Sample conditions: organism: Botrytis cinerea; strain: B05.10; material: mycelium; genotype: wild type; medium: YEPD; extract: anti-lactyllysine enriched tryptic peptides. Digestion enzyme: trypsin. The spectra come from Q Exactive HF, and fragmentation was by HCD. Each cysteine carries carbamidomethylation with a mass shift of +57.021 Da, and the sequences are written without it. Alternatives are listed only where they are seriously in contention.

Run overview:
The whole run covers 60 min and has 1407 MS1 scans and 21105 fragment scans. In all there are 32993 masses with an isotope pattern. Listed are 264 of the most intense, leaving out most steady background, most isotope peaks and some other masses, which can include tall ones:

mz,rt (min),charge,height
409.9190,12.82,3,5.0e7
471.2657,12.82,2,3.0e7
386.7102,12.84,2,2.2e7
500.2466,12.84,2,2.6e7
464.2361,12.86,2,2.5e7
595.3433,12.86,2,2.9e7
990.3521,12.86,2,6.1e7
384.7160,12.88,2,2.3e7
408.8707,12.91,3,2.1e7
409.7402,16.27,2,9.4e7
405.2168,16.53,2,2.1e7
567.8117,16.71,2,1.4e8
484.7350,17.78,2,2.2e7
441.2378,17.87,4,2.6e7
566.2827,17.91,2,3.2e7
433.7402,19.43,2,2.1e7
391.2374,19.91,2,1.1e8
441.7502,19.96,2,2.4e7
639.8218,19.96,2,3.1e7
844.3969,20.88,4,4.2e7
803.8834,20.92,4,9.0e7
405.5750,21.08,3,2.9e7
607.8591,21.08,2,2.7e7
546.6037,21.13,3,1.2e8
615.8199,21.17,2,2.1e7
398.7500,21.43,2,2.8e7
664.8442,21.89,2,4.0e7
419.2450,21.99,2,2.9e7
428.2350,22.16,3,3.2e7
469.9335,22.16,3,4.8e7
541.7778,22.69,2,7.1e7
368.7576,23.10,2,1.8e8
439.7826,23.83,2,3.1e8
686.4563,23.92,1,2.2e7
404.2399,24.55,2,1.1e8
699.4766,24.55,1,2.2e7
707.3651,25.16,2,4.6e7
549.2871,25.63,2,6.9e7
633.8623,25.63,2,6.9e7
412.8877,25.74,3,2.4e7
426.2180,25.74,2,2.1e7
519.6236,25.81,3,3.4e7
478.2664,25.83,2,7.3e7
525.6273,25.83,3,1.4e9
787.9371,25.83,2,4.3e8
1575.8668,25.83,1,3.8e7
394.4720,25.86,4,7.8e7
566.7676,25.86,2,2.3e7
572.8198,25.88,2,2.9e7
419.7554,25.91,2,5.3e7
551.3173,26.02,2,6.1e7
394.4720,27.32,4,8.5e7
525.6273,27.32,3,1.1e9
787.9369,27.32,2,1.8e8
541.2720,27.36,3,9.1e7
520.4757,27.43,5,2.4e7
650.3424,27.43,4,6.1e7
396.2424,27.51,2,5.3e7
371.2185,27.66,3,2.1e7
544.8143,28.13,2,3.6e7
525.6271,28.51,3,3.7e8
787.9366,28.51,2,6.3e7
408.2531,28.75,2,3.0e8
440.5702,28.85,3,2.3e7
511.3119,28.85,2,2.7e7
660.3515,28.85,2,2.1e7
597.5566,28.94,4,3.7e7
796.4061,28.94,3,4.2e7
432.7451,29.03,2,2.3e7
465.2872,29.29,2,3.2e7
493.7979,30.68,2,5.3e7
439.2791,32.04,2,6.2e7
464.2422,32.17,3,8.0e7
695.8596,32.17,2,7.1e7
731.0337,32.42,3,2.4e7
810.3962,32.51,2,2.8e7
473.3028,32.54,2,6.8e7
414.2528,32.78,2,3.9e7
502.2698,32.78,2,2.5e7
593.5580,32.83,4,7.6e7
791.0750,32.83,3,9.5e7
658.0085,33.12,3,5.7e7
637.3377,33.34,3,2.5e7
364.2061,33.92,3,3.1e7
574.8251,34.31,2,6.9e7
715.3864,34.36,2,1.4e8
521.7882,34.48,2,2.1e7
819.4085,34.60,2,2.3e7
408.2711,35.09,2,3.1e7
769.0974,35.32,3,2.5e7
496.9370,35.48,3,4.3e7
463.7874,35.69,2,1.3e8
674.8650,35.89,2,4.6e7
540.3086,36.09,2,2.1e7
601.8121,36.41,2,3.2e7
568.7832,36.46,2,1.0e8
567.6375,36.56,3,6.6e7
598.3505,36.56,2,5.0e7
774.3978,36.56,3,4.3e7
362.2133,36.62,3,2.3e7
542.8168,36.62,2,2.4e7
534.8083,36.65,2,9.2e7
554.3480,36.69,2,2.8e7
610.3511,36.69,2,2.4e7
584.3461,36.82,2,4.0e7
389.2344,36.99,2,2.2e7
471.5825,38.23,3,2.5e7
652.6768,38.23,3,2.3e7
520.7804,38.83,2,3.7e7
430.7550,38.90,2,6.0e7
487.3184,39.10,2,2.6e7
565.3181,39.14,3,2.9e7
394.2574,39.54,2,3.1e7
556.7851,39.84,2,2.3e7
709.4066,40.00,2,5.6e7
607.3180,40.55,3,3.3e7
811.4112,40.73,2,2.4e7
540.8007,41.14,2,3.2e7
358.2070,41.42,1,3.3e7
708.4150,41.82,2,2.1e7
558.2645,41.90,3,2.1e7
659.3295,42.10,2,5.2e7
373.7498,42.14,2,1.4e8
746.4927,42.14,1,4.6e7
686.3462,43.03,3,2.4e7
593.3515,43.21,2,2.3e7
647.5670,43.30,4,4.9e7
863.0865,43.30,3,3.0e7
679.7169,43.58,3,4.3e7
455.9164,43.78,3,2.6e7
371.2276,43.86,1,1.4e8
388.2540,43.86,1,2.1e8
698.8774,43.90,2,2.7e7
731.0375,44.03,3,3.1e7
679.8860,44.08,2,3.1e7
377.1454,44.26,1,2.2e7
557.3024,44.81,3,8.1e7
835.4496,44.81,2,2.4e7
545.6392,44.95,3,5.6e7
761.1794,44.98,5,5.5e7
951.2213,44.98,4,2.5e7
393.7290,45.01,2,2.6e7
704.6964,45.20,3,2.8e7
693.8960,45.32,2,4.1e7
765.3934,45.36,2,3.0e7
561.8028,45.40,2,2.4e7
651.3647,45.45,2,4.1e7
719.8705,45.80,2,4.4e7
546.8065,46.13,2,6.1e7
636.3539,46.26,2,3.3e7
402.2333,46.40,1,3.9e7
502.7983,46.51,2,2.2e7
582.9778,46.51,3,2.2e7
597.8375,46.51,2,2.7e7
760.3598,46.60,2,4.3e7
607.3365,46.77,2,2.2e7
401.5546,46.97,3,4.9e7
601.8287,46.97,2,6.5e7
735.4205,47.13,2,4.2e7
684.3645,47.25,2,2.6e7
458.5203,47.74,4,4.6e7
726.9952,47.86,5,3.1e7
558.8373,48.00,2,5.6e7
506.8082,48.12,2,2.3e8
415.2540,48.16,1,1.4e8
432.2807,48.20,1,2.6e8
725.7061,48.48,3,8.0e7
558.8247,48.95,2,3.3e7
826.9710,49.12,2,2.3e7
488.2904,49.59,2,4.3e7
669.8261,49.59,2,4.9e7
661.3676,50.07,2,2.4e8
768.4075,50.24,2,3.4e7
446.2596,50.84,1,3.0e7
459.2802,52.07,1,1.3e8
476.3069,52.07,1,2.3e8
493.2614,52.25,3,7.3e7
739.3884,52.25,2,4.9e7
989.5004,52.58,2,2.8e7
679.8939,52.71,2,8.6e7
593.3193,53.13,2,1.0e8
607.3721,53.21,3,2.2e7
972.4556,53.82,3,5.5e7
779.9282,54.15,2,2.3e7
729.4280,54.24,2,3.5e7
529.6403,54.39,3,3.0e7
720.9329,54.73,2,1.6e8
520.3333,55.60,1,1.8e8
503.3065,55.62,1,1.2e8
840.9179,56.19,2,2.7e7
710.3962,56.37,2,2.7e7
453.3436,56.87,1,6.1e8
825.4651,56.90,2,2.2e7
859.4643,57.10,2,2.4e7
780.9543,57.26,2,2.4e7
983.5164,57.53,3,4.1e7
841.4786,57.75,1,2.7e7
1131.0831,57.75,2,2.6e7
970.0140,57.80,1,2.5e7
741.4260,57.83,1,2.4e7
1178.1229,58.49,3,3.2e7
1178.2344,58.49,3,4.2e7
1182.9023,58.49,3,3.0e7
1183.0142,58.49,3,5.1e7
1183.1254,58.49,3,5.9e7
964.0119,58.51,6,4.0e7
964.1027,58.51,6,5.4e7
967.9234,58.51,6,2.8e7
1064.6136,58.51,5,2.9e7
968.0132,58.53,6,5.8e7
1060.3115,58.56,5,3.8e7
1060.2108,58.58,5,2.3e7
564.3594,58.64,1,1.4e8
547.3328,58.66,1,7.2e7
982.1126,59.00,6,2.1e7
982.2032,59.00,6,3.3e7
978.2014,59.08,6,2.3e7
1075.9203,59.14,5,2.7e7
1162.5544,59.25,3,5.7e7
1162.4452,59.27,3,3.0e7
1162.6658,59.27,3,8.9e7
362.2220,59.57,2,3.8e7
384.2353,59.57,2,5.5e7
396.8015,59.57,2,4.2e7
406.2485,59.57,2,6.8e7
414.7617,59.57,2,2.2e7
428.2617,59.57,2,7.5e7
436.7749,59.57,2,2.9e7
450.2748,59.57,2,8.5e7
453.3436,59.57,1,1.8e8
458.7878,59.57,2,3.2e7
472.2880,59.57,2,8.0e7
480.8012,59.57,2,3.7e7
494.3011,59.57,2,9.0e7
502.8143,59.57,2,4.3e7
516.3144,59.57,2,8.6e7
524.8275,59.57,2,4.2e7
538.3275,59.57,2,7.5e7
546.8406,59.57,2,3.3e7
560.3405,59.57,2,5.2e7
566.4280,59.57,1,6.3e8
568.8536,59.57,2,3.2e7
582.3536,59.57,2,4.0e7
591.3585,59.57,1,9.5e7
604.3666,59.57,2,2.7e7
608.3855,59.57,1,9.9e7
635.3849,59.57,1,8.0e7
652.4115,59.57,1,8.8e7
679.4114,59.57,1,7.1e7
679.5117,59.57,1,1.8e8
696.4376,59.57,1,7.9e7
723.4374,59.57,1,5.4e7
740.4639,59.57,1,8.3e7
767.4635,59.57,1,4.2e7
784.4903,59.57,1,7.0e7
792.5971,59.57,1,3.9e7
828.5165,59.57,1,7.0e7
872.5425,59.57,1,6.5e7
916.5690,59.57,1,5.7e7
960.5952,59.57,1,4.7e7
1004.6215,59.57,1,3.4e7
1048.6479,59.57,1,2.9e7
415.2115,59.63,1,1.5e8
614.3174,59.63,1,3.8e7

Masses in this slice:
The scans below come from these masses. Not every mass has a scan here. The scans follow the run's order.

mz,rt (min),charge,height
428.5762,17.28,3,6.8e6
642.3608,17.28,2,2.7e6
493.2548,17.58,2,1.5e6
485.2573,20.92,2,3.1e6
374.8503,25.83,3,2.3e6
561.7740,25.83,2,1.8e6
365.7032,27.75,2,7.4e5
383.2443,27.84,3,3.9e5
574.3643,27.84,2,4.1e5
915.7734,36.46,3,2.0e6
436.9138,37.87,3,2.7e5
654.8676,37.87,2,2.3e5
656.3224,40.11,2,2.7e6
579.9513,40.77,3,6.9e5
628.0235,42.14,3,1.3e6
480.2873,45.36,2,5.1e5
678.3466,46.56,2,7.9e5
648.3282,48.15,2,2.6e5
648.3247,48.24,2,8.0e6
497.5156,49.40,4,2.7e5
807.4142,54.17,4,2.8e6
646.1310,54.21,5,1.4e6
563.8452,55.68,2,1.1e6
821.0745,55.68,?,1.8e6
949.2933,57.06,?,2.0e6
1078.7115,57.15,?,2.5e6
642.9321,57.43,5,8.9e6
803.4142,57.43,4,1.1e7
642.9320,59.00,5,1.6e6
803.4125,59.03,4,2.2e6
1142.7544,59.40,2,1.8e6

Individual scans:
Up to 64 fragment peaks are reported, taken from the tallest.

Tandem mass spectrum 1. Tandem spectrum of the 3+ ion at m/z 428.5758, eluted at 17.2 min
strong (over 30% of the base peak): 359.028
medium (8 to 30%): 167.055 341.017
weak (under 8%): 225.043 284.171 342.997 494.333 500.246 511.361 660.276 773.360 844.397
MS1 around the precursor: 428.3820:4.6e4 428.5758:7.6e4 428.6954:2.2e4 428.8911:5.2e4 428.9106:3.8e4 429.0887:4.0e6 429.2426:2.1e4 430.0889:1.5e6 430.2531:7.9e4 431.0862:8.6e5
Leading candidate: KLVVALCSEHK, good
Ion assignments: 660.276 y5, 511.361 b5, 500.246 y4, 284.171 y2, 844.397 y7, 773.360 y6, 494.333 b5-NH3

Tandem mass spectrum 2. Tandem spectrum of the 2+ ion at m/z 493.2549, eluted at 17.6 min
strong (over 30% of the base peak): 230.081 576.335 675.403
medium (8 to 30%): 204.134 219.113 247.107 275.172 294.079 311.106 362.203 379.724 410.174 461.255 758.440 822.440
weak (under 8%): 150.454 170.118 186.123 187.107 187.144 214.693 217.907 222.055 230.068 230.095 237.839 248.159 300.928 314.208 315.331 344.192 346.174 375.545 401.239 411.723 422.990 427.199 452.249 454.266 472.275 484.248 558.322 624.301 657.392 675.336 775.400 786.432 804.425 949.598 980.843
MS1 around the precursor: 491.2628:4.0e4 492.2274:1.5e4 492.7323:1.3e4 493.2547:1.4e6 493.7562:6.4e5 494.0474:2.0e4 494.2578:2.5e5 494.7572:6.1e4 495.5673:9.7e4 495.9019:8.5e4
Leading candidate: YM(ox)VK(hib)SAGK, good
Ion assignments: 675.403 y6, 576.335 y5, 311.106 b2, 362.203 y4, 461.255 parent-CH4SO²⁺, 822.440 y7, 247.107 b2-CH4SO, 758.440 y7-CH4SO, 204.134 y2, 379.724 y7-CH4SO²⁺, 410.174 b3, 275.172 y3, 657.392 y6-H2O, 314.208 int. VK(hib), 186.123 y2-H2O, 411.723 y7²⁺, 558.322 y5-H2O, 401.239 int. VK(hib)S, 472.275 int. VK(hib)SA, 344.192 y4-H2O, 804.425 y7-H2O, 346.174 b3-CH4SO, 775.400 b7-CH4SO, 484.248 parent-H2O²⁺, 624.301 b4, 187.107 y2-NH3

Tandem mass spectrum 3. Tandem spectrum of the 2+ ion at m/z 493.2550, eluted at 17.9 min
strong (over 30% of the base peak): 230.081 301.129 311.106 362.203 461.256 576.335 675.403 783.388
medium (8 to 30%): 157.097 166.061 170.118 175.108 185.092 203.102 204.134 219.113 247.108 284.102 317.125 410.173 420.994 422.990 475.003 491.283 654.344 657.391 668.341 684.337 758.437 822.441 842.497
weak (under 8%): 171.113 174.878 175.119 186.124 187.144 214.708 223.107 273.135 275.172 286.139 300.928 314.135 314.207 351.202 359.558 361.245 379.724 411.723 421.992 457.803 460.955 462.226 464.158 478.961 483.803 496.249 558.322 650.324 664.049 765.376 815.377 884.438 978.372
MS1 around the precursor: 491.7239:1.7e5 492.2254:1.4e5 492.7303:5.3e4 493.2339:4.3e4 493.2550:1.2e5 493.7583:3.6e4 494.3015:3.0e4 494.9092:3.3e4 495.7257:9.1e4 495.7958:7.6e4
The same precursor as scan 2 and at about the same time. Shared peaks include that scan's b3, y2, y3, y4, y5, y6, y7 and y7²⁺.
Leading candidate: YM(ox)VK(hib)SAGK, good
Ion assignments: 675.403 y6, 311.106 b2, 576.335 y5, 461.256 parent-CH4SO²⁺, 362.203 y4, 247.108 b2-CH4SO, 822.441 y7, 204.134 y2, 758.437 y7-CH4SO, 657.391 y6-H2O, 410.173 b3, 275.172 y3, 558.322 y5-H2O, 379.724 y7-CH4SO²⁺, 186.124 y2-H2O, 411.723 y7²⁺

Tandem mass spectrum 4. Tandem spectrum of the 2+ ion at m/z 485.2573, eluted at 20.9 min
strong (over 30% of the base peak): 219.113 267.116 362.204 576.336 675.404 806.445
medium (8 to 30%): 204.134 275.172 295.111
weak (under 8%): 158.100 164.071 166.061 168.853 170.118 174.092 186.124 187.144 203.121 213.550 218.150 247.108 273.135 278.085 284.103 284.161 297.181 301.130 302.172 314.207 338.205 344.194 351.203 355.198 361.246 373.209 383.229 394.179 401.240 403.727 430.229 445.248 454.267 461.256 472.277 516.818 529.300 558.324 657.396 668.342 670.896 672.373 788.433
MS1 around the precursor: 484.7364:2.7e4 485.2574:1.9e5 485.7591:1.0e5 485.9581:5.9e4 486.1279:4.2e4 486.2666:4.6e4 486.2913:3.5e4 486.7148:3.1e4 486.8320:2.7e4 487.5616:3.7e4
Relative to scan 2, this peptide measures about 16.00 Da lighter. Shared peaks include scan 2's y2, y3, y4, y5 and y6. Shifted by that mass, divided by the ion's charge: scan 2's b2 to 295.111, b3 to 394.179, y7 to 806.445, y7²⁺ to 403.727.
Leading candidate: YMVK(hib)SAGK, good
Ion assignments: 675.404 y6, 267.116 a2, 576.336 y5, 806.445 y7, 362.204 y4, 295.111 b2, 204.134 y2, 275.172 y3, 338.205 y6²⁺, 314.207 int. VK(hib), 657.396 y6-H2O, 558.324 y5-H2O, 401.240 int. VK(hib)S, 445.248 int. MVK(hib), 403.727 y7²⁺, 186.124 y2-H2O, 373.209 int. K(hib)SA, 355.198 int. K(hib)SA-H2O, 344.194 y4-H2O, 302.172 int. K(hib)S, 788.433 y7-H2O, 394.179 b3, 383.229 int. VK(hib)S-H2O, 472.277 int. VK(hib)SA, 284.161 int. K(hib)S-H2O, 430.229 int. K(hib)SAG

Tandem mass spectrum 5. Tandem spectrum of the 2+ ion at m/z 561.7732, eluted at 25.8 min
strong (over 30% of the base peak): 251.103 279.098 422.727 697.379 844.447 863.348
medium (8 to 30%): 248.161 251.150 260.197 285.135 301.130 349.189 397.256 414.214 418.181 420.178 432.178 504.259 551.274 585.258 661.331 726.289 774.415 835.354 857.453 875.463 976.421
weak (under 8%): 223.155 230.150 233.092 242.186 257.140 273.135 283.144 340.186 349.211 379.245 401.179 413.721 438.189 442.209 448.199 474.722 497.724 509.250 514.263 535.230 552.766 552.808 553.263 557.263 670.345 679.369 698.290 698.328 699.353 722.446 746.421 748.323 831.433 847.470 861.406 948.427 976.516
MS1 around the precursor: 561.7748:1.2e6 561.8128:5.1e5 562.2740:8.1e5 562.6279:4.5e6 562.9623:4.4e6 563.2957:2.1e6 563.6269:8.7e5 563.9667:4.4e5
Leading candidate: DYFHYHIK, firm
Ion assignments: 251.103 a2, 697.379 y5, 863.348 b6, 844.447 y6, 422.727 y6²⁺, 279.098 b2, 397.256 y3, 260.197 y2, 726.289 b5, 301.130 int. HY, 835.354 a6, 504.259 y7²⁺, 349.189 y5²⁺, 414.214 y6-NH3²⁺, 251.150 int. HI, 285.135 int. FH, 432.178 b6²⁺, 551.274 int. HYHI, 585.258 int. FHYH, 448.199 int. YFH, 553.263 parent-NH3²⁺, 552.766 parent-H2O²⁺, 438.189 int. HYH, 223.155 int. HI-CO, 242.186 y2-H2O, 257.140 int. FH-CO, 273.135 int. HY-CO, 698.290 a5, 379.245 y3-H2O

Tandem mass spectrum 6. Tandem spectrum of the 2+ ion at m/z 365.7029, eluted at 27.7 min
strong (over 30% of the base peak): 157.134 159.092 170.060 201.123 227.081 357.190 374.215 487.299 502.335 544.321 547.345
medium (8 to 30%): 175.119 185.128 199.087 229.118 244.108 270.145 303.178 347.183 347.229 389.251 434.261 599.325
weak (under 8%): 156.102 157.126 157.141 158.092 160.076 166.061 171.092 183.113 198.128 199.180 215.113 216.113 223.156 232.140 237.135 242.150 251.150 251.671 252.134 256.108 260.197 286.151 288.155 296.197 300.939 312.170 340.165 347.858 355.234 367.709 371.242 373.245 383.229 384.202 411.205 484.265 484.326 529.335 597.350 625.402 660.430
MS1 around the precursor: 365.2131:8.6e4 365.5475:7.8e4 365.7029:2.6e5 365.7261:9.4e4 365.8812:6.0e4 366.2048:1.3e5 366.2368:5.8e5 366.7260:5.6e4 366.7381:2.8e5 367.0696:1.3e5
Leading candidate: WGLAAGR, firm
Ion assignments: 544.321 y6, 159.092 W immonium, 374.215 y4, 487.299 y5, 357.190 b3, 175.119 y1, 244.108 b2, 303.178 y3, 215.113 y2-NH3, 158.092 y1-NH3, 286.151 y3-NH3, 232.140 y2, 242.150 int. GLA, 216.113 a2

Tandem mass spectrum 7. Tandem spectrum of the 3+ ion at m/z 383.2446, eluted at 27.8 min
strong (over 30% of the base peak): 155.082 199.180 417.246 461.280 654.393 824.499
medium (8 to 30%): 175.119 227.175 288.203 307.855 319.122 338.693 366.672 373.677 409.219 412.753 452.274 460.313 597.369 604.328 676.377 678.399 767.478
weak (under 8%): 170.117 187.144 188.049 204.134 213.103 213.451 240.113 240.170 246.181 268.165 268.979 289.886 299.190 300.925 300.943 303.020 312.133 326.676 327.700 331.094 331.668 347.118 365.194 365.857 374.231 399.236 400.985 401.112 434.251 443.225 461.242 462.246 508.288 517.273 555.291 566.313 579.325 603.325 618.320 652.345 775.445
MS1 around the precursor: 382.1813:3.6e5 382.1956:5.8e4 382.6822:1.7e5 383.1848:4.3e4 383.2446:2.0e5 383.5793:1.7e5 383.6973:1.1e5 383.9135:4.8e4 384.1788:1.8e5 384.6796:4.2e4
Leading candidate: LIPGIGHK(hib)VK, good
Ion assignments: 199.180 a2, 461.280 y8²⁺, 824.499 y7, 155.082 int. PG, 654.393 y5, 307.855 y8³⁺, 227.175 b2, 460.313 y3, 412.753 y7²⁺, 767.478 y6, 597.369 y4, 409.219 int. GHK(hib), 676.377 int. PGIGHK(hib), 268.165 int. IPG, 246.181 y2, 462.246 int. PGIGH, 508.288 int. GHK(hib)V, 327.700 y5²⁺, 299.190 y4²⁺, 365.194 int. GIGH

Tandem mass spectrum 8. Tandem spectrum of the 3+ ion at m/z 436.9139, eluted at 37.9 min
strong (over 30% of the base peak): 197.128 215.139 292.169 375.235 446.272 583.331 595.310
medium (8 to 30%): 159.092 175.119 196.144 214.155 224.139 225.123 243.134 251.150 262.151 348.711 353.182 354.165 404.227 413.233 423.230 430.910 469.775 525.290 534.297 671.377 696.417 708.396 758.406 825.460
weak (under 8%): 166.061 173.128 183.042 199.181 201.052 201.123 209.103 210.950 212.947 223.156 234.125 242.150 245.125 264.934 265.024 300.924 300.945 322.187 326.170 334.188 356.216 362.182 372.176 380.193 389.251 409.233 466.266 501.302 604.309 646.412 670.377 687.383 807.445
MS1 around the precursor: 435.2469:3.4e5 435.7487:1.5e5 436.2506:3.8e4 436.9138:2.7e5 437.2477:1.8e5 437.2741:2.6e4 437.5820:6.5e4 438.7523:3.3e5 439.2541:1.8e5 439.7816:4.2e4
Leading candidate: QLEIEIHALSR, firm
Ion assignments: 446.272 y4, 292.169 y5²⁺, 583.331 y5, 215.139 int. LE-CO, 595.310 b5-H2O, 375.235 y3, 525.290 y9-H2O²⁺, 430.910 parent-H2O³⁺, 348.711 y6²⁺, 225.123 b2-NH3, 404.227 y7-H2O²⁺, 469.775 y8²⁺, 175.119 y1, 354.165 b3-NH3, 696.417 y6, 413.233 y7²⁺, 243.134 int. LE, 825.460 y7, 224.139 b2-H2O, 708.396 b6-H2O, 214.155 a2, 251.150 int. IH, 423.230 b7-H2O²⁺, 534.297 y9²⁺, 262.151 y2, 353.182 b3-H2O, 209.103 int. HA, 466.266 b4-H2O, 362.182 int. EIH-H2O, 372.176 int. EIE, 173.128 int. LS-CO, 223.156 int. IH-CO, 245.125 y2-NH3, 380.193 int. EIH, 807.445 y7-H2O, 356.216 int. LEI, 201.123 int. LS, 322.187 int. IHA, 242.150 b2

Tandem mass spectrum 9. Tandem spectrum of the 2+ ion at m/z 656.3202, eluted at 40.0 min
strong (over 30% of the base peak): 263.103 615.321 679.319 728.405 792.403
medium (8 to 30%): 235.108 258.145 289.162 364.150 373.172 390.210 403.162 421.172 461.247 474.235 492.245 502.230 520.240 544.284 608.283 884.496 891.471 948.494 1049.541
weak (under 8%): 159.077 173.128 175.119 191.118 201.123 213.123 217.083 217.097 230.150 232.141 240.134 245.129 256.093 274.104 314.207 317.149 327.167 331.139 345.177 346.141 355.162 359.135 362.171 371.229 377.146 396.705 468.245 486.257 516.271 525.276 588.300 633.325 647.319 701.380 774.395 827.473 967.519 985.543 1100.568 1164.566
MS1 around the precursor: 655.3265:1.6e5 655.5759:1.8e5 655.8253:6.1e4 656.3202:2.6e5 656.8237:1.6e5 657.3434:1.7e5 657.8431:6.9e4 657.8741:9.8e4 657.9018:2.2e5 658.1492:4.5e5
Leading candidate: FDTGVIAM(ox)ATGGR, firm
Ion assignments: 792.403 y8, 679.319 y7, 728.405 y8-CH4SO, 615.321 y7-CH4SO, 263.103 b2, 608.283 y6, 948.494 y10, 258.145 int. TGV, 520.240 b5, 461.247 y5, 884.496 y10-CH4SO, 492.245 a5, 403.162 b4-H2O, 289.162 y3, 1049.541 y11, 421.172 b4, 390.210 y4, 235.108 a2, 373.172 int. DTGV, 544.284 y6-CH4SO, 891.471 y9, 502.230 b5-H2O, 364.150 b3, 985.543 y11-CH4SO, 827.473 y9-CH4SO, 256.093 int. DTG-H2O, 159.077 int. TG, 240.134 int. TGV-H2O, 516.271 y11-H2O²⁺, 175.119 y1, 274.104 int. DTG, 396.705 y8²⁺, 217.083 int. DT, 232.141 y2, 371.229 int. TGVI, 1164.566 y12, 633.325 b6, 1100.568 y12-CH4SO, 346.141 b3-H2O, 647.319 parent-H2O²⁺, 525.276 y11²⁺, 774.395 y8-H2O, 377.146 int. M(ox)ATG

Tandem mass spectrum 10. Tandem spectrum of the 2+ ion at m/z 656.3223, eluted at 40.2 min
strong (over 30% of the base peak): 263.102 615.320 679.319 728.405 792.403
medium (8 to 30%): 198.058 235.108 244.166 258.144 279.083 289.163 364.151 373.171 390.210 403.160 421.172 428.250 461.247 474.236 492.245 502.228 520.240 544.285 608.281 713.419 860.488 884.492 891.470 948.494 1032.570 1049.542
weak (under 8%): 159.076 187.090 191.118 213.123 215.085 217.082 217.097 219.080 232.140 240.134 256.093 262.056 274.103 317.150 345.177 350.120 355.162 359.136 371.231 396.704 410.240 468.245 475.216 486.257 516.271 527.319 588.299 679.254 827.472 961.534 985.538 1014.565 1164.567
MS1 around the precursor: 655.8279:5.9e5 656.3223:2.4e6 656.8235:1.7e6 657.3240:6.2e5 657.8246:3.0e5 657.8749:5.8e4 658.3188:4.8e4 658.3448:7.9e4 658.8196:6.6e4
Same precursor as scan 9 and at about the same time. Recurring here: that scan's y6, y7, y8, y8²⁺, y9, y10, y11 and y12.
Leading candidate: FDTGVIAM(ox)ATGGR, firm
Ion assignments: 792.403 y8, 679.319 y7, 615.320 y7-CH4SO, 728.405 y8-CH4SO, 263.102 b2, 608.281 y6, 948.494 y10, 258.144 int. TGV, 520.240 b5, 461.247 y5, 1049.542 y11, 235.108 a2, 492.245 a5, 403.160 b4-H2O, 421.172 b4, 373.171 int. DTGV, 884.492 y10-CH4SO, 390.210 y4, 891.470 y9, 502.228 b5-H2O, 364.151 b3, 289.163 y3, 544.285 y6-CH4SO, 985.538 y11-CH4SO, 827.472 y9-CH4SO, 274.103 int. DTG, 256.093 int. DTG-H2O, 159.076 int. TG, 240.134 int. TGV-H2O, 217.082 int. DT, 219.080 int. AM(ox), 516.271 y11-H2O²⁺, 396.704 y8²⁺, 1164.567 y12, 371.231 int. TGVI, 232.140 y2

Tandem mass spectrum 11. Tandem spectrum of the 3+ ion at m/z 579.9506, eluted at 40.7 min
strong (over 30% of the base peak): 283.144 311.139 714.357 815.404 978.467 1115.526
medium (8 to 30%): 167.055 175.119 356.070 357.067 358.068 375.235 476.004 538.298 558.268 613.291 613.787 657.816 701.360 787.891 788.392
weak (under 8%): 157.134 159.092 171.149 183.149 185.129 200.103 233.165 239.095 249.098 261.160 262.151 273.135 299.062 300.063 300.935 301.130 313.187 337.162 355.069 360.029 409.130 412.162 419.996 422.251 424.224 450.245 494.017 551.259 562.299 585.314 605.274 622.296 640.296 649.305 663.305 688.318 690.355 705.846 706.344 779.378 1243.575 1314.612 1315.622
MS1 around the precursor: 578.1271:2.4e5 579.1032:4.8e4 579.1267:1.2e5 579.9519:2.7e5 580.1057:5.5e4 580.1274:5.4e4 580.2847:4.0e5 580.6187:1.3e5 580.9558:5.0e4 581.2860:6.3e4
Leading candidate: YFLAQHYNYYLSR, firm
Ion assignments: 283.144 a2, 714.357 y11²⁺, 978.467 y7, 815.404 y6, 1115.526 y8, 311.139 b2, 558.268 y8²⁺, 657.816 y10²⁺, 613.787 y9-NH3²⁺, 788.392 y12²⁺ isotope, 538.298 y4, 787.891 y12²⁺, 613.291 y9-H2O²⁺, 375.235 y3, 701.360 y5, 175.119 y1, 262.151 y2, 233.165 int. FL-CO, 450.245 int. LAQH, 337.162 int. AQH, 261.160 int. FL, 1243.575 y9, 313.187 int. LAQ, 185.129 int. LA, 706.344 y11-NH3²⁺ isotope, 622.296 y9²⁺, 705.846 y11-NH3²⁺, 301.130 int. HY, 424.224 b3, 157.134 int. LA-CO, 273.135 int. HY-CO, 779.378 y12-NH3²⁺, 1315.622 y10 isotope, 649.305 y10-NH3²⁺, 1314.612 y10, 200.103 int. AQ

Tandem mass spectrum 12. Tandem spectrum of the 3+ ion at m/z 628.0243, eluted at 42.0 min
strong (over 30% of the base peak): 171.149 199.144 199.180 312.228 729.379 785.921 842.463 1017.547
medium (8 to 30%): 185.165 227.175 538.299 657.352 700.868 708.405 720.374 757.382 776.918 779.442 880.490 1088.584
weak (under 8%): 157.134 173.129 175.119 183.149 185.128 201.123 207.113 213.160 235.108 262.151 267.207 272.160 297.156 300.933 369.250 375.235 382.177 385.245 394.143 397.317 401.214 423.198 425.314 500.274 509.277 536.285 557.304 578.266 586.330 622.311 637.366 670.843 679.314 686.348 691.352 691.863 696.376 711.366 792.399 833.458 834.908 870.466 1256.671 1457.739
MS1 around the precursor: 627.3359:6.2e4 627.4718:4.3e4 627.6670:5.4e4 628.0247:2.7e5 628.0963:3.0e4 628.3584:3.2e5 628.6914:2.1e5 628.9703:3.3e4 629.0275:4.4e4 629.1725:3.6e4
Leading candidate: VVIIGSGPAAHTAAVYLSR, firm
Ion assignments: 729.379 y15²⁺, 199.144 b2, 171.149 a2, 785.921 y16²⁺, 312.228 b3, 1017.547 y9, 842.463 y17²⁺, 199.180 int. II-CO, 880.490 y8, 657.352 y13²⁺, 700.868 y14²⁺, 720.374 y15-H2O²⁺, 779.442 y7, 1088.584 y10, 227.175 int. II, 185.165 int. VI-CO, 538.299 y4, 708.405 y6, 776.918 y16-H2O²⁺, 175.119 y1, 201.123 int. LS, 509.277 y9²⁺, 833.458 y17-H2O²⁺, 213.160 int. VI, 500.274 y9-H2O²⁺, 425.314 b4, 1457.739 y15, 1256.671 y12, 297.156 int. GPAA, 173.129 int. LS-CO, 691.863 y14-H2O²⁺, 375.235 y3, 637.366 y5, 536.285 y10-NH3²⁺, 262.151 y2, 397.317 a4

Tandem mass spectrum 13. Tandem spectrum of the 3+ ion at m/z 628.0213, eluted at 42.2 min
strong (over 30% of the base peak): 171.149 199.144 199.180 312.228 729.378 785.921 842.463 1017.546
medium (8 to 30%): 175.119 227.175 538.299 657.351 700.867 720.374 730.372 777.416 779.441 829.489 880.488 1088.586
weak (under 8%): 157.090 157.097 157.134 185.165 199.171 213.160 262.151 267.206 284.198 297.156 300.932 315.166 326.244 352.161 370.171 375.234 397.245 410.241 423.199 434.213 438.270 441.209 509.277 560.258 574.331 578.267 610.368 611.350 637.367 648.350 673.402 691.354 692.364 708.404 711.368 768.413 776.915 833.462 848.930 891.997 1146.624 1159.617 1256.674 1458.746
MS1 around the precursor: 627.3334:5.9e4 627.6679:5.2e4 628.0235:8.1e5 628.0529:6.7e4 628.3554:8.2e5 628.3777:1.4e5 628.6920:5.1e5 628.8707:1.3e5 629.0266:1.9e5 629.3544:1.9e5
The same precursor as scan 12 and at about the same time. Shared peaks include that scan's y9²⁺, y10, y12, y13²⁺, y14²⁺, y15²⁺, y16²⁺ and y17²⁺.
Leading candidate: VVIIGSGPAAHTAAVYLSR, firm
Ion assignments: 199.144 b2, 729.378 y15²⁺, 171.149 a2, 785.921 y16²⁺, 312.228 b3, 199.180 int. II-CO, 842.463 y17²⁺, 1017.546 y9, 880.488 y8, 720.374 y15-H2O²⁺, 657.351 y13²⁺, 779.441 y7, 700.867 y14²⁺, 1088.586 y10, 227.175 int. II, 175.119 y1, 777.416 y16-H2O²⁺ isotope, 538.299 y4, 708.404 y6, 185.165 int. VI-CO, 833.462 y17-H2O²⁺, 637.367 y5, 776.915 y16-H2O²⁺, 509.277 y9²⁺, 213.160 int. VI, 1256.674 y12, 375.234 y3, 648.350 y13-H2O²⁺, 1159.617 y11, 262.151 y2, 315.166 int. IGSG, 891.997 y18²⁺, 297.156 int. GPAA, 326.244 int. VII, 284.198 int. IIG

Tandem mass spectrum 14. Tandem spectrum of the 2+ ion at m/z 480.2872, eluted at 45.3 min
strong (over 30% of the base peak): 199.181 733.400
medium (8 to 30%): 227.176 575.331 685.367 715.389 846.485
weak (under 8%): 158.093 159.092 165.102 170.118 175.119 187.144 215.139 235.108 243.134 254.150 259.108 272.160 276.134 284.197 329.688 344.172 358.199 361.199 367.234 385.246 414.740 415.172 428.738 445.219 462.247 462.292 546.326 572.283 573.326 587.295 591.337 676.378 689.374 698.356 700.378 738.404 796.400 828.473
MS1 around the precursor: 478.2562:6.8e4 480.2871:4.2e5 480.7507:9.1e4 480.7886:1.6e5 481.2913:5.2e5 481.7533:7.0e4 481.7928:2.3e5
Leading candidate: LLGTLTWR, tentative / ILGTLTWR, tentative
Ion assignments (first sequence): 733.400 y6, 199.181 a2, 846.485 y7, 227.176 b2, 715.389 y6-H2O, 575.331 y4, 462.247 y3, 676.378 y5, 175.119 y1, 828.473 y7-H2O, 215.139 int. TL, 361.199 y2, 414.740 y7-H2O²⁺, 344.172 y2-NH3, 358.199 y6-H2O²⁺, 284.197 b3, 254.150 int. LGT-H2O, 445.219 y3-NH3, 187.144 int. TL-CO, 329.688 y5-H2O²⁺, 272.160 int. LGT, 367.234 b4-H2O, 159.092 W immonium, 158.093 y1-NH3, 385.246 b4

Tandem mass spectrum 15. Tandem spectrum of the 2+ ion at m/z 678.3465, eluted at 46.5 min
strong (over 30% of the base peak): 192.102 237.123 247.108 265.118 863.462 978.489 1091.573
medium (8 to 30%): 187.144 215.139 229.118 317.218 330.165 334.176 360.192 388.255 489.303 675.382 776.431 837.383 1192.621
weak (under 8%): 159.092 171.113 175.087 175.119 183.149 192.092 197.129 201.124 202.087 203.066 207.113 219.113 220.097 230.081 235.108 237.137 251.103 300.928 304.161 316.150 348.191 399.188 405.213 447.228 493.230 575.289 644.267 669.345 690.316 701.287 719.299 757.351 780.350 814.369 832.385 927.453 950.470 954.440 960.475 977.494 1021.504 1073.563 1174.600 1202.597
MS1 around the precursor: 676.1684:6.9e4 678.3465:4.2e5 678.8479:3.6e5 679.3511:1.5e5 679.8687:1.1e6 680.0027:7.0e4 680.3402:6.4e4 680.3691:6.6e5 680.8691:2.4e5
Leading candidate: YTLDSTWTAGIK, firm
Ion assignments: 1091.573 y10, 978.489 y9, 237.123 a2, 265.118 b2, 863.462 y8, 247.108 b2-H2O, 776.431 y7, 675.382 y6, 1192.621 y11, 489.303 y5, 187.144 int. TL-CO, 360.192 b3-H2O, 388.255 y4, 317.218 y3, 229.118 int. LD, 215.139 int. TL, 330.165 int. TLD, 960.475 y9-H2O, 159.092 W immonium, 201.124 int. LD-CO, 493.230 b4, 1073.563 y10-H2O, 669.345 parent-H2O²⁺, 1174.600 y11-H2O, 197.129 int. TL-H2O, 316.150 int. LDS, 203.066 int. DS
Probable second peptide in the scan: GIYAIFDQGNTR [z=2] - 171.113 b2, 175.119 y1, 334.176 b3, 405.213 b4, 447.228 y4, 575.289 y5, 690.316 y6, 837.383 y7, 950.470 y8, 1021.504 y9

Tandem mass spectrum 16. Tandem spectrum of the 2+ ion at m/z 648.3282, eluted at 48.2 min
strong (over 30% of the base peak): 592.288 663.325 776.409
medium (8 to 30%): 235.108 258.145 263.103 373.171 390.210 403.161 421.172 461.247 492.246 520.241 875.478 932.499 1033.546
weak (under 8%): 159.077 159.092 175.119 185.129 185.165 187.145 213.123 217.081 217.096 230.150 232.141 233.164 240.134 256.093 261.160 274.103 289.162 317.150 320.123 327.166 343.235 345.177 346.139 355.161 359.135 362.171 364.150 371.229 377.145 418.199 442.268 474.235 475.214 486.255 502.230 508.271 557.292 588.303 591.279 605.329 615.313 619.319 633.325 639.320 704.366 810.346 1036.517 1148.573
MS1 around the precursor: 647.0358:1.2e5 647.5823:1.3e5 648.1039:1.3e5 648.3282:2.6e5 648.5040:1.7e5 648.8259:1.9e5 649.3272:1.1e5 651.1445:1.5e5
Compared with scan 9, this peptide measures about 15.98 Da lighter. Recurring here: scan 9's b4, b5, b6, y1, y2, y3, y4 and y5. Shifted by that mass: scan 9's y6 to 592.288, y7 to 663.325, y8 to 776.409, y9 to 875.478, y10 to 932.499.
Leading candidate: FDTGVIAMATGGR, good
Ion assignments: 776.409 y8, 663.325 y7, 592.288 y6, 932.499 y10, 263.103 b2, 461.247 y5, 1033.546 y11, 258.145 int. TGV, 520.241 b5, 875.478 y9, 492.246 a5, 235.108 a2, 390.210 y4, 373.171 int. DTGV, 421.172 b4, 403.161 b4-H2O, 502.230 b5-H2O, 289.162 y3, 1148.573 y12, 364.150 b3, 159.077 int. TG, 274.103 int. DTG, 175.119 y1, 256.093 int. DTG-H2O, 240.134 int. TGV-H2O, 217.081 int. DT, 615.313 b6-H2O, 371.229 int. TGVI, 508.271 y11-H2O²⁺, 633.325 b6, 346.139 b3-H2O, 639.320 parent-H2O²⁺, 185.129 int. IA, 232.141 y2, 704.366 b7, 605.329 a6

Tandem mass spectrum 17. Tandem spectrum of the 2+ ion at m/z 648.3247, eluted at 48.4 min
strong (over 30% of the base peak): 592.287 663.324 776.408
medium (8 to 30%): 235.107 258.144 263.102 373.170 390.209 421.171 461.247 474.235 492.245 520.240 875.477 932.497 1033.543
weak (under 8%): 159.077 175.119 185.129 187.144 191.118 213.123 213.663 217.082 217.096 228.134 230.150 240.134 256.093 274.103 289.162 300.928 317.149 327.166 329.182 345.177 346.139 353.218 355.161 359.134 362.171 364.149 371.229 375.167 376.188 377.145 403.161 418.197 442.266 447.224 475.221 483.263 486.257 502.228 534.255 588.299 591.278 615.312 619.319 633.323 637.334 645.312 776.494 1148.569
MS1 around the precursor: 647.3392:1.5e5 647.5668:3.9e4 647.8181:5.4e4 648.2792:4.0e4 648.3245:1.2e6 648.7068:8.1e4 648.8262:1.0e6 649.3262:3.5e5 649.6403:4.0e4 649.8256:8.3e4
The same precursor as scan 16 and at about the same time. Recurring here: that scan's y5, y6, y7, y8, y9, y10, y11 and y12.
Leading candidate: FDTGVIAMATGGR, firm
Ion assignments: 776.408 y8, 663.324 y7, 592.287 y6, 263.102 b2, 932.497 y10, 461.247 y5, 258.144 int. TGV, 1033.543 y11, 875.477 y9, 520.240 b5, 235.107 a2, 390.209 y4, 492.245 a5, 373.170 int. DTGV, 421.171 b4, 403.161 b4-H2O, 502.228 b5-H2O, 1148.569 y12, 364.149 b3, 289.162 y3, 159.077 int. TG, 217.082 int. DT, 256.093 int. DTG-H2O, 633.323 b6, 274.103 int. DTG, 175.119 y1, 371.229 int. TGVI, 240.134 int. TGV-H2O, 346.139 b3-H2O, 615.312 b6-H2O, 645.312 y7-H2O, 185.129 int. IA, 375.167 int. AMAT

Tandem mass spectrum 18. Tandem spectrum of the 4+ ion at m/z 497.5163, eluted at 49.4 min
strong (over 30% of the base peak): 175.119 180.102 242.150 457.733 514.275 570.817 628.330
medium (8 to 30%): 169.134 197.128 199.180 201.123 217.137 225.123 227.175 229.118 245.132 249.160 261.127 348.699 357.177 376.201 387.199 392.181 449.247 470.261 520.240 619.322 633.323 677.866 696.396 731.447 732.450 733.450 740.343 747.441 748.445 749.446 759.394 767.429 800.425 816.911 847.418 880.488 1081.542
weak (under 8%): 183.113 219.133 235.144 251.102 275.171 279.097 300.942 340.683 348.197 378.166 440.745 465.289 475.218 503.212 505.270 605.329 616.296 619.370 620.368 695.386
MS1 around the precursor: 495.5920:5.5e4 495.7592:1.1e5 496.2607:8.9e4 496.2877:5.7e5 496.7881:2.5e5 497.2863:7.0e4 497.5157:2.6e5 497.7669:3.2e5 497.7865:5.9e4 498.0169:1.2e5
Leading candidate: LQLDYVDLIYAHRPDR, firm
Ion assignments: 628.330 y10²⁺, 457.733 y7²⁺, 175.119 y1, 514.275 y8²⁺, 570.817 y9²⁺, 242.150 b2, 633.323 b5, 199.180 int. LI-CO, 227.175 int. LI, 201.123 int. LD-CO, 677.866 y11²⁺, 392.181 int. LDY, 376.201 y6²⁺, 470.261 b4, 229.118 int. LD, 816.911 y13²⁺, 847.418 b7, 759.394 y12²⁺, 225.123 b2-NH3, 619.322 y10-H2O²⁺, 520.240 int. QLDY, 387.199 y3, 357.177 int. QLD, 505.270 y8-H2O²⁺, 605.329 a5, 251.102 int. DY-CO, 279.097 int. DY, 378.166 int. DYV, 616.296 b5-NH3, 340.683 y5²⁺

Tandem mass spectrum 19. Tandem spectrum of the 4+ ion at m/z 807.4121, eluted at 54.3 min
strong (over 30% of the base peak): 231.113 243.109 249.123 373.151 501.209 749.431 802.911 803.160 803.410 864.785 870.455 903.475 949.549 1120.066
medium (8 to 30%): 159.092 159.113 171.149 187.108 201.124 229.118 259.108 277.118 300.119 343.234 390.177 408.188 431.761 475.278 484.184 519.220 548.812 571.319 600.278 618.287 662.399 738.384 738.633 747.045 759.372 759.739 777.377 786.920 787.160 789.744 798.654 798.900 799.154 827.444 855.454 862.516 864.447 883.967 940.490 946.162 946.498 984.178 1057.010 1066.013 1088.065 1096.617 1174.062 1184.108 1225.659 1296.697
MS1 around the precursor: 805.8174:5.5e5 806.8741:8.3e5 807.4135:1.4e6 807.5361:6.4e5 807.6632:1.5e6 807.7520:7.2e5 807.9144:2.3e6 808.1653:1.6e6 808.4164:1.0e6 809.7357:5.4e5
Leading candidate: EFNQVEIKPEM(ox)VGHYLAEFSISYRPVK, firm
Ion assignments: 749.431 y6, 803.410 parent-NH3⁴⁺ isotope, 1120.066 y19²⁺, 249.123 a2, 803.160 parent-NH3⁴⁺, 903.475 y23³⁺, 373.151 b3-H2O, 870.455 y22³⁺, 802.911 parent-H2O⁴⁺, 949.549 y8, 501.209 b4-H2O, 243.109 int. NQ, 984.178 y25³⁺, 747.045 y19³⁺, 662.399 y5, 390.177 int. FNQ, 259.108 b2-H2O, 759.372 b13²⁺, 862.516 y7, 789.744 y20³⁺, 946.498 y24³⁺ isotope, 1088.065 y19-CH4SO²⁺, 600.278 b5-H2O, 1096.617 y9, 277.118 b2, 1296.697 y11, 519.220 b4, 786.920 y13²⁺, 1057.010 b18-H2O²⁺, 1174.062 b20-H2O²⁺, 618.287 b5, 738.384 y25⁴⁺, 738.633 y25⁴⁺ isotope, 827.444 y21³⁺, 548.812 y9²⁺, 855.454 y14²⁺, 229.118 int. VE, 1066.013 b18²⁺, 475.278 y8²⁺, 1225.659 y10, 946.162 y24³⁺, 201.124 int. SI, 431.761 y7²⁺, 883.967 y15²⁺, 343.234 y3, 1184.108 y20²⁺

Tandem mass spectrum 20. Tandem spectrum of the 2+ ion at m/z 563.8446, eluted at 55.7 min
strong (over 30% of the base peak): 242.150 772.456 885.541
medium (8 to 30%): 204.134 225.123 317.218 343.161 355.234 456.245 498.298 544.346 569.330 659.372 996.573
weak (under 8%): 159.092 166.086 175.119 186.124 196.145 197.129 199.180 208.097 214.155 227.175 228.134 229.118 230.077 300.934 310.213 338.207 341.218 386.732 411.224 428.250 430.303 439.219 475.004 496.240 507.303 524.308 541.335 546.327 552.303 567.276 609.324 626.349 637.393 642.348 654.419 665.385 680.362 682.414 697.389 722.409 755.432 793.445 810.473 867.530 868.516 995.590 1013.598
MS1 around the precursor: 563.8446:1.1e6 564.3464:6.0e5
Leading candidate: IQLIDNLLGK, firm
Ion assignments: 885.541 y8, 242.150 b2, 772.456 y7, 659.372 y6, 225.123 b2-NH3, 498.298 y9-H2O²⁺, 204.134 y2, 996.573 y9-NH3, 355.234 b3, 456.245 int. LIDN, 317.218 y3, 544.346 y5, 343.161 int. IDN, 680.362 b6-NH3, 214.155 a2, 1013.598 y9, 430.303 y4, 199.180 int. LI-CO, 341.218 int. NLL, 868.516 y8-NH3, 186.124 y2-H2O, 227.175 int. LI, 338.207 b3-NH3, 230.077 int. DN, 386.732 y7²⁺, 228.134 int. NL, 793.445 b7-NH3, 642.348 y6-NH3, 867.530 y8-H2O, 810.473 b7, 755.432 y7-NH3, 697.389 b6, 995.590 y9-H2O, 507.303 y9²⁺, 229.118 int. ID

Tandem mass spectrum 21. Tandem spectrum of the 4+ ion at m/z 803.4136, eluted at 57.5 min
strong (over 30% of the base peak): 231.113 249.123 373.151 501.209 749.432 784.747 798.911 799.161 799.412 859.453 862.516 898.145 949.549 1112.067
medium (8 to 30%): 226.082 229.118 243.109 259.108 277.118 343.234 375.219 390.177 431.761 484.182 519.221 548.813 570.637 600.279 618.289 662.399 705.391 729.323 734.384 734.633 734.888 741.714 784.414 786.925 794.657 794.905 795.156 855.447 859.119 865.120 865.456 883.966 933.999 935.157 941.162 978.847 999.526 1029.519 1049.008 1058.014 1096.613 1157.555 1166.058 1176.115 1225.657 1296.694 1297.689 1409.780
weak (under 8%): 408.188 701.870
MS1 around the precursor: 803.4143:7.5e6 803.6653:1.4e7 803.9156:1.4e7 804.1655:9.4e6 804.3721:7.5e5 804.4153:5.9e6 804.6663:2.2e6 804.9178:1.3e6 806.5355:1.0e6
Relative to scan 19, this peptide measures about 15.99 Da lighter. The peaks in common include that scan's y8, y9, y9²⁺, y10, y11, y13²⁺, y14²⁺ and y15²⁺. Moved by the same mass, divided by the ion's charge: scan 19's b18²⁺ to 1058.014, y19²⁺ to 1112.067, y19³⁺ to 741.714, y20²⁺ to 1176.115, y20³⁺ to 784.414.
Leading candidate: EFNQVEIKPEMVGHYLAEFSISYRPVK, firm
Ion assignments: 749.432 y6, 1112.067 y19²⁺, 799.412 parent-NH3⁴⁺ isotope, 799.161 parent-NH3⁴⁺, 249.123 a2, 798.911 parent-H2O⁴⁺, 784.747 y20³⁺ isotope, 898.145 y23³⁺, 949.549 y8, 501.209 b4-H2O, 373.151 b3-H2O, 862.516 y7, 865.456 y22³⁺ isotope, 243.109 int. NQ, 978.847 y25³⁺, 662.399 y5, 741.714 y19³⁺, 600.279 b5-H2O, 259.108 b2-H2O, 734.888 y25⁴⁺ 2nd isotope, 390.177 int. FNQ, 277.118 b2, 883.966 y15²⁺, 1096.613 y9, 1049.008 b18-H2O²⁺, 1297.689 y11 isotope, 786.925 y13²⁺, 784.414 y20³⁺, 865.120 y22³⁺, 1296.694 y11, 519.221 b4, 1225.657 y10, 375.219 y6²⁺, 1166.058 b20-H2O²⁺, 618.289 b5, 431.761 y7²⁺, 1409.780 y12, 548.813 y9²⁺, 1176.115 y20²⁺, 729.323 b6-H2O, 1058.014 b18²⁺, 229.118 int. VE, 343.234 y3, 734.384 y25⁴⁺, 855.447 y14²⁺, 705.391 y12²⁺, 734.633 y25⁴⁺ isotope, 570.637 y14³⁺

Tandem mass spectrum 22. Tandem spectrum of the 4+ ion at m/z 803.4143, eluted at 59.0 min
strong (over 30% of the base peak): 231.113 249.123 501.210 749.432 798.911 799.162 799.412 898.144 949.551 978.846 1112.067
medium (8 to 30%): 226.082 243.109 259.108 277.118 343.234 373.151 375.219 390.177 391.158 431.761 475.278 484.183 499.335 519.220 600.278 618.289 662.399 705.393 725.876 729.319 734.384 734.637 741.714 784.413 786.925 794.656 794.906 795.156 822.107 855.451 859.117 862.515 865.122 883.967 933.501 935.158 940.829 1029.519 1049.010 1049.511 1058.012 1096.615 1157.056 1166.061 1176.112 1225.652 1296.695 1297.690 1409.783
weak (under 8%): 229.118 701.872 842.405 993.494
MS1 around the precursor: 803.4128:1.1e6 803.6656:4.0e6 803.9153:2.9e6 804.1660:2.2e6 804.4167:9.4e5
Same precursor as scan 21. Shared peaks include that scan's y19²⁺, y19³⁺, y20²⁺, y20³⁺, y22³⁺, y23³⁺, y25³⁺ and y25⁴⁺.
Leading candidate: EFNQVEIKPEMVGHYLAEFSISYRPVK, firm
Ion assignments: 749.432 y6, 1112.067 y19²⁺, 799.162 parent-NH3⁴⁺, 799.412 parent-NH3⁴⁺ isotope, 249.123 a2, 798.911 parent-H2O⁴⁺, 898.144 y23³⁺, 949.551 y8, 501.210 b4-H2O, 978.846 y25³⁺, 373.151 b3-H2O, 862.515 y7, 662.399 y5, 259.108 b2-H2O, 865.122 y22³⁺, 1049.511 b18-NH3²⁺, 883.967 y15²⁺, 741.714 y19³⁺, 243.109 int. NQ, 390.177 int. FNQ, 784.413 y20³⁺, 600.278 b5-H2O, 1297.690 y11 isotope, 1296.695 y11, 1096.615 y9, 277.118 b2, 786.925 y13²⁺, 734.637 y25⁴⁺ isotope, 1166.061 b20-H2O²⁺, 734.384 y25⁴⁺, 519.220 b4, 1049.010 b18-H2O²⁺, 618.289 b5, 375.219 y6²⁺, 729.319 b6-H2O, 705.393 y12²⁺, 343.234 y3, 1225.652 y10, 940.829 y24³⁺, 933.501 y16²⁺, 1176.112 y20²⁺, 1058.012 b18²⁺, 855.451 y14²⁺, 822.107 y21³⁺, 431.761 y7²⁺, 499.335 y4, 475.278 y8²⁺, 391.158 b3, 1409.783 y12, 842.405 b7-H2O, 229.118 int. VE, 993.494 b17²⁺

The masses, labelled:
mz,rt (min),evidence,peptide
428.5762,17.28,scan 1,KLVVALCSEHK
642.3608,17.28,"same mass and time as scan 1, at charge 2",KLVVALCSEHK
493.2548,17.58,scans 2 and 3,YM(ox)VK(hib)SAGK
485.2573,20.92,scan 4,YMVK(hib)SAGK
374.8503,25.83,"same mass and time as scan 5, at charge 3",DYFHYHIK
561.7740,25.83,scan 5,DYFHYHIK
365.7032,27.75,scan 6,WGLAAGR
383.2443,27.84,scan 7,LIPGIGHK(hib)VK
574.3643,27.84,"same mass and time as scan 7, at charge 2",LIPGIGHK(hib)VK
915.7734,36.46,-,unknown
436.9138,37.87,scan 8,QLEIEIHALSR
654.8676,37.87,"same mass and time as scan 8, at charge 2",QLEIEIHALSR
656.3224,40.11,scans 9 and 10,FDTGVIAM(ox)ATGGR
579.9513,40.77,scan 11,YFLAQHYNYYLSR
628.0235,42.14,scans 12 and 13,VVIIGSGPAAHTAAVYLSR
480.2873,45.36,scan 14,LLGTLTWR (I or L uncertain)
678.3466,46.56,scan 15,YTLDSTWTAGIK
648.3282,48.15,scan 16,FDTGVIAMATGGR
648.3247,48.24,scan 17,FDTGVIAMATGGR
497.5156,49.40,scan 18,LQLDYVDLIYAHRPDR
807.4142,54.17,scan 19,EFNQVEIKPEM(ox)VGHYLAEFSISYRPVK
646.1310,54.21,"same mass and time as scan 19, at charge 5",EFNQVEIKPEM(ox)VGHYLAEFSISYRPVK
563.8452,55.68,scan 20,IQLIDNLLGK
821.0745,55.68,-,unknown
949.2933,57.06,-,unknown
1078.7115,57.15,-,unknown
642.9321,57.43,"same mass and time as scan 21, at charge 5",EFNQVEIKPEMVGHYLAEFSISYRPVK
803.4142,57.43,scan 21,EFNQVEIKPEMVGHYLAEFSISYRPVK
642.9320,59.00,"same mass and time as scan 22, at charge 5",EFNQVEIKPEMVGHYLAEFSISYRPVK
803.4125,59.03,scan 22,EFNQVEIKPEMVGHYLAEFSISYRPVK
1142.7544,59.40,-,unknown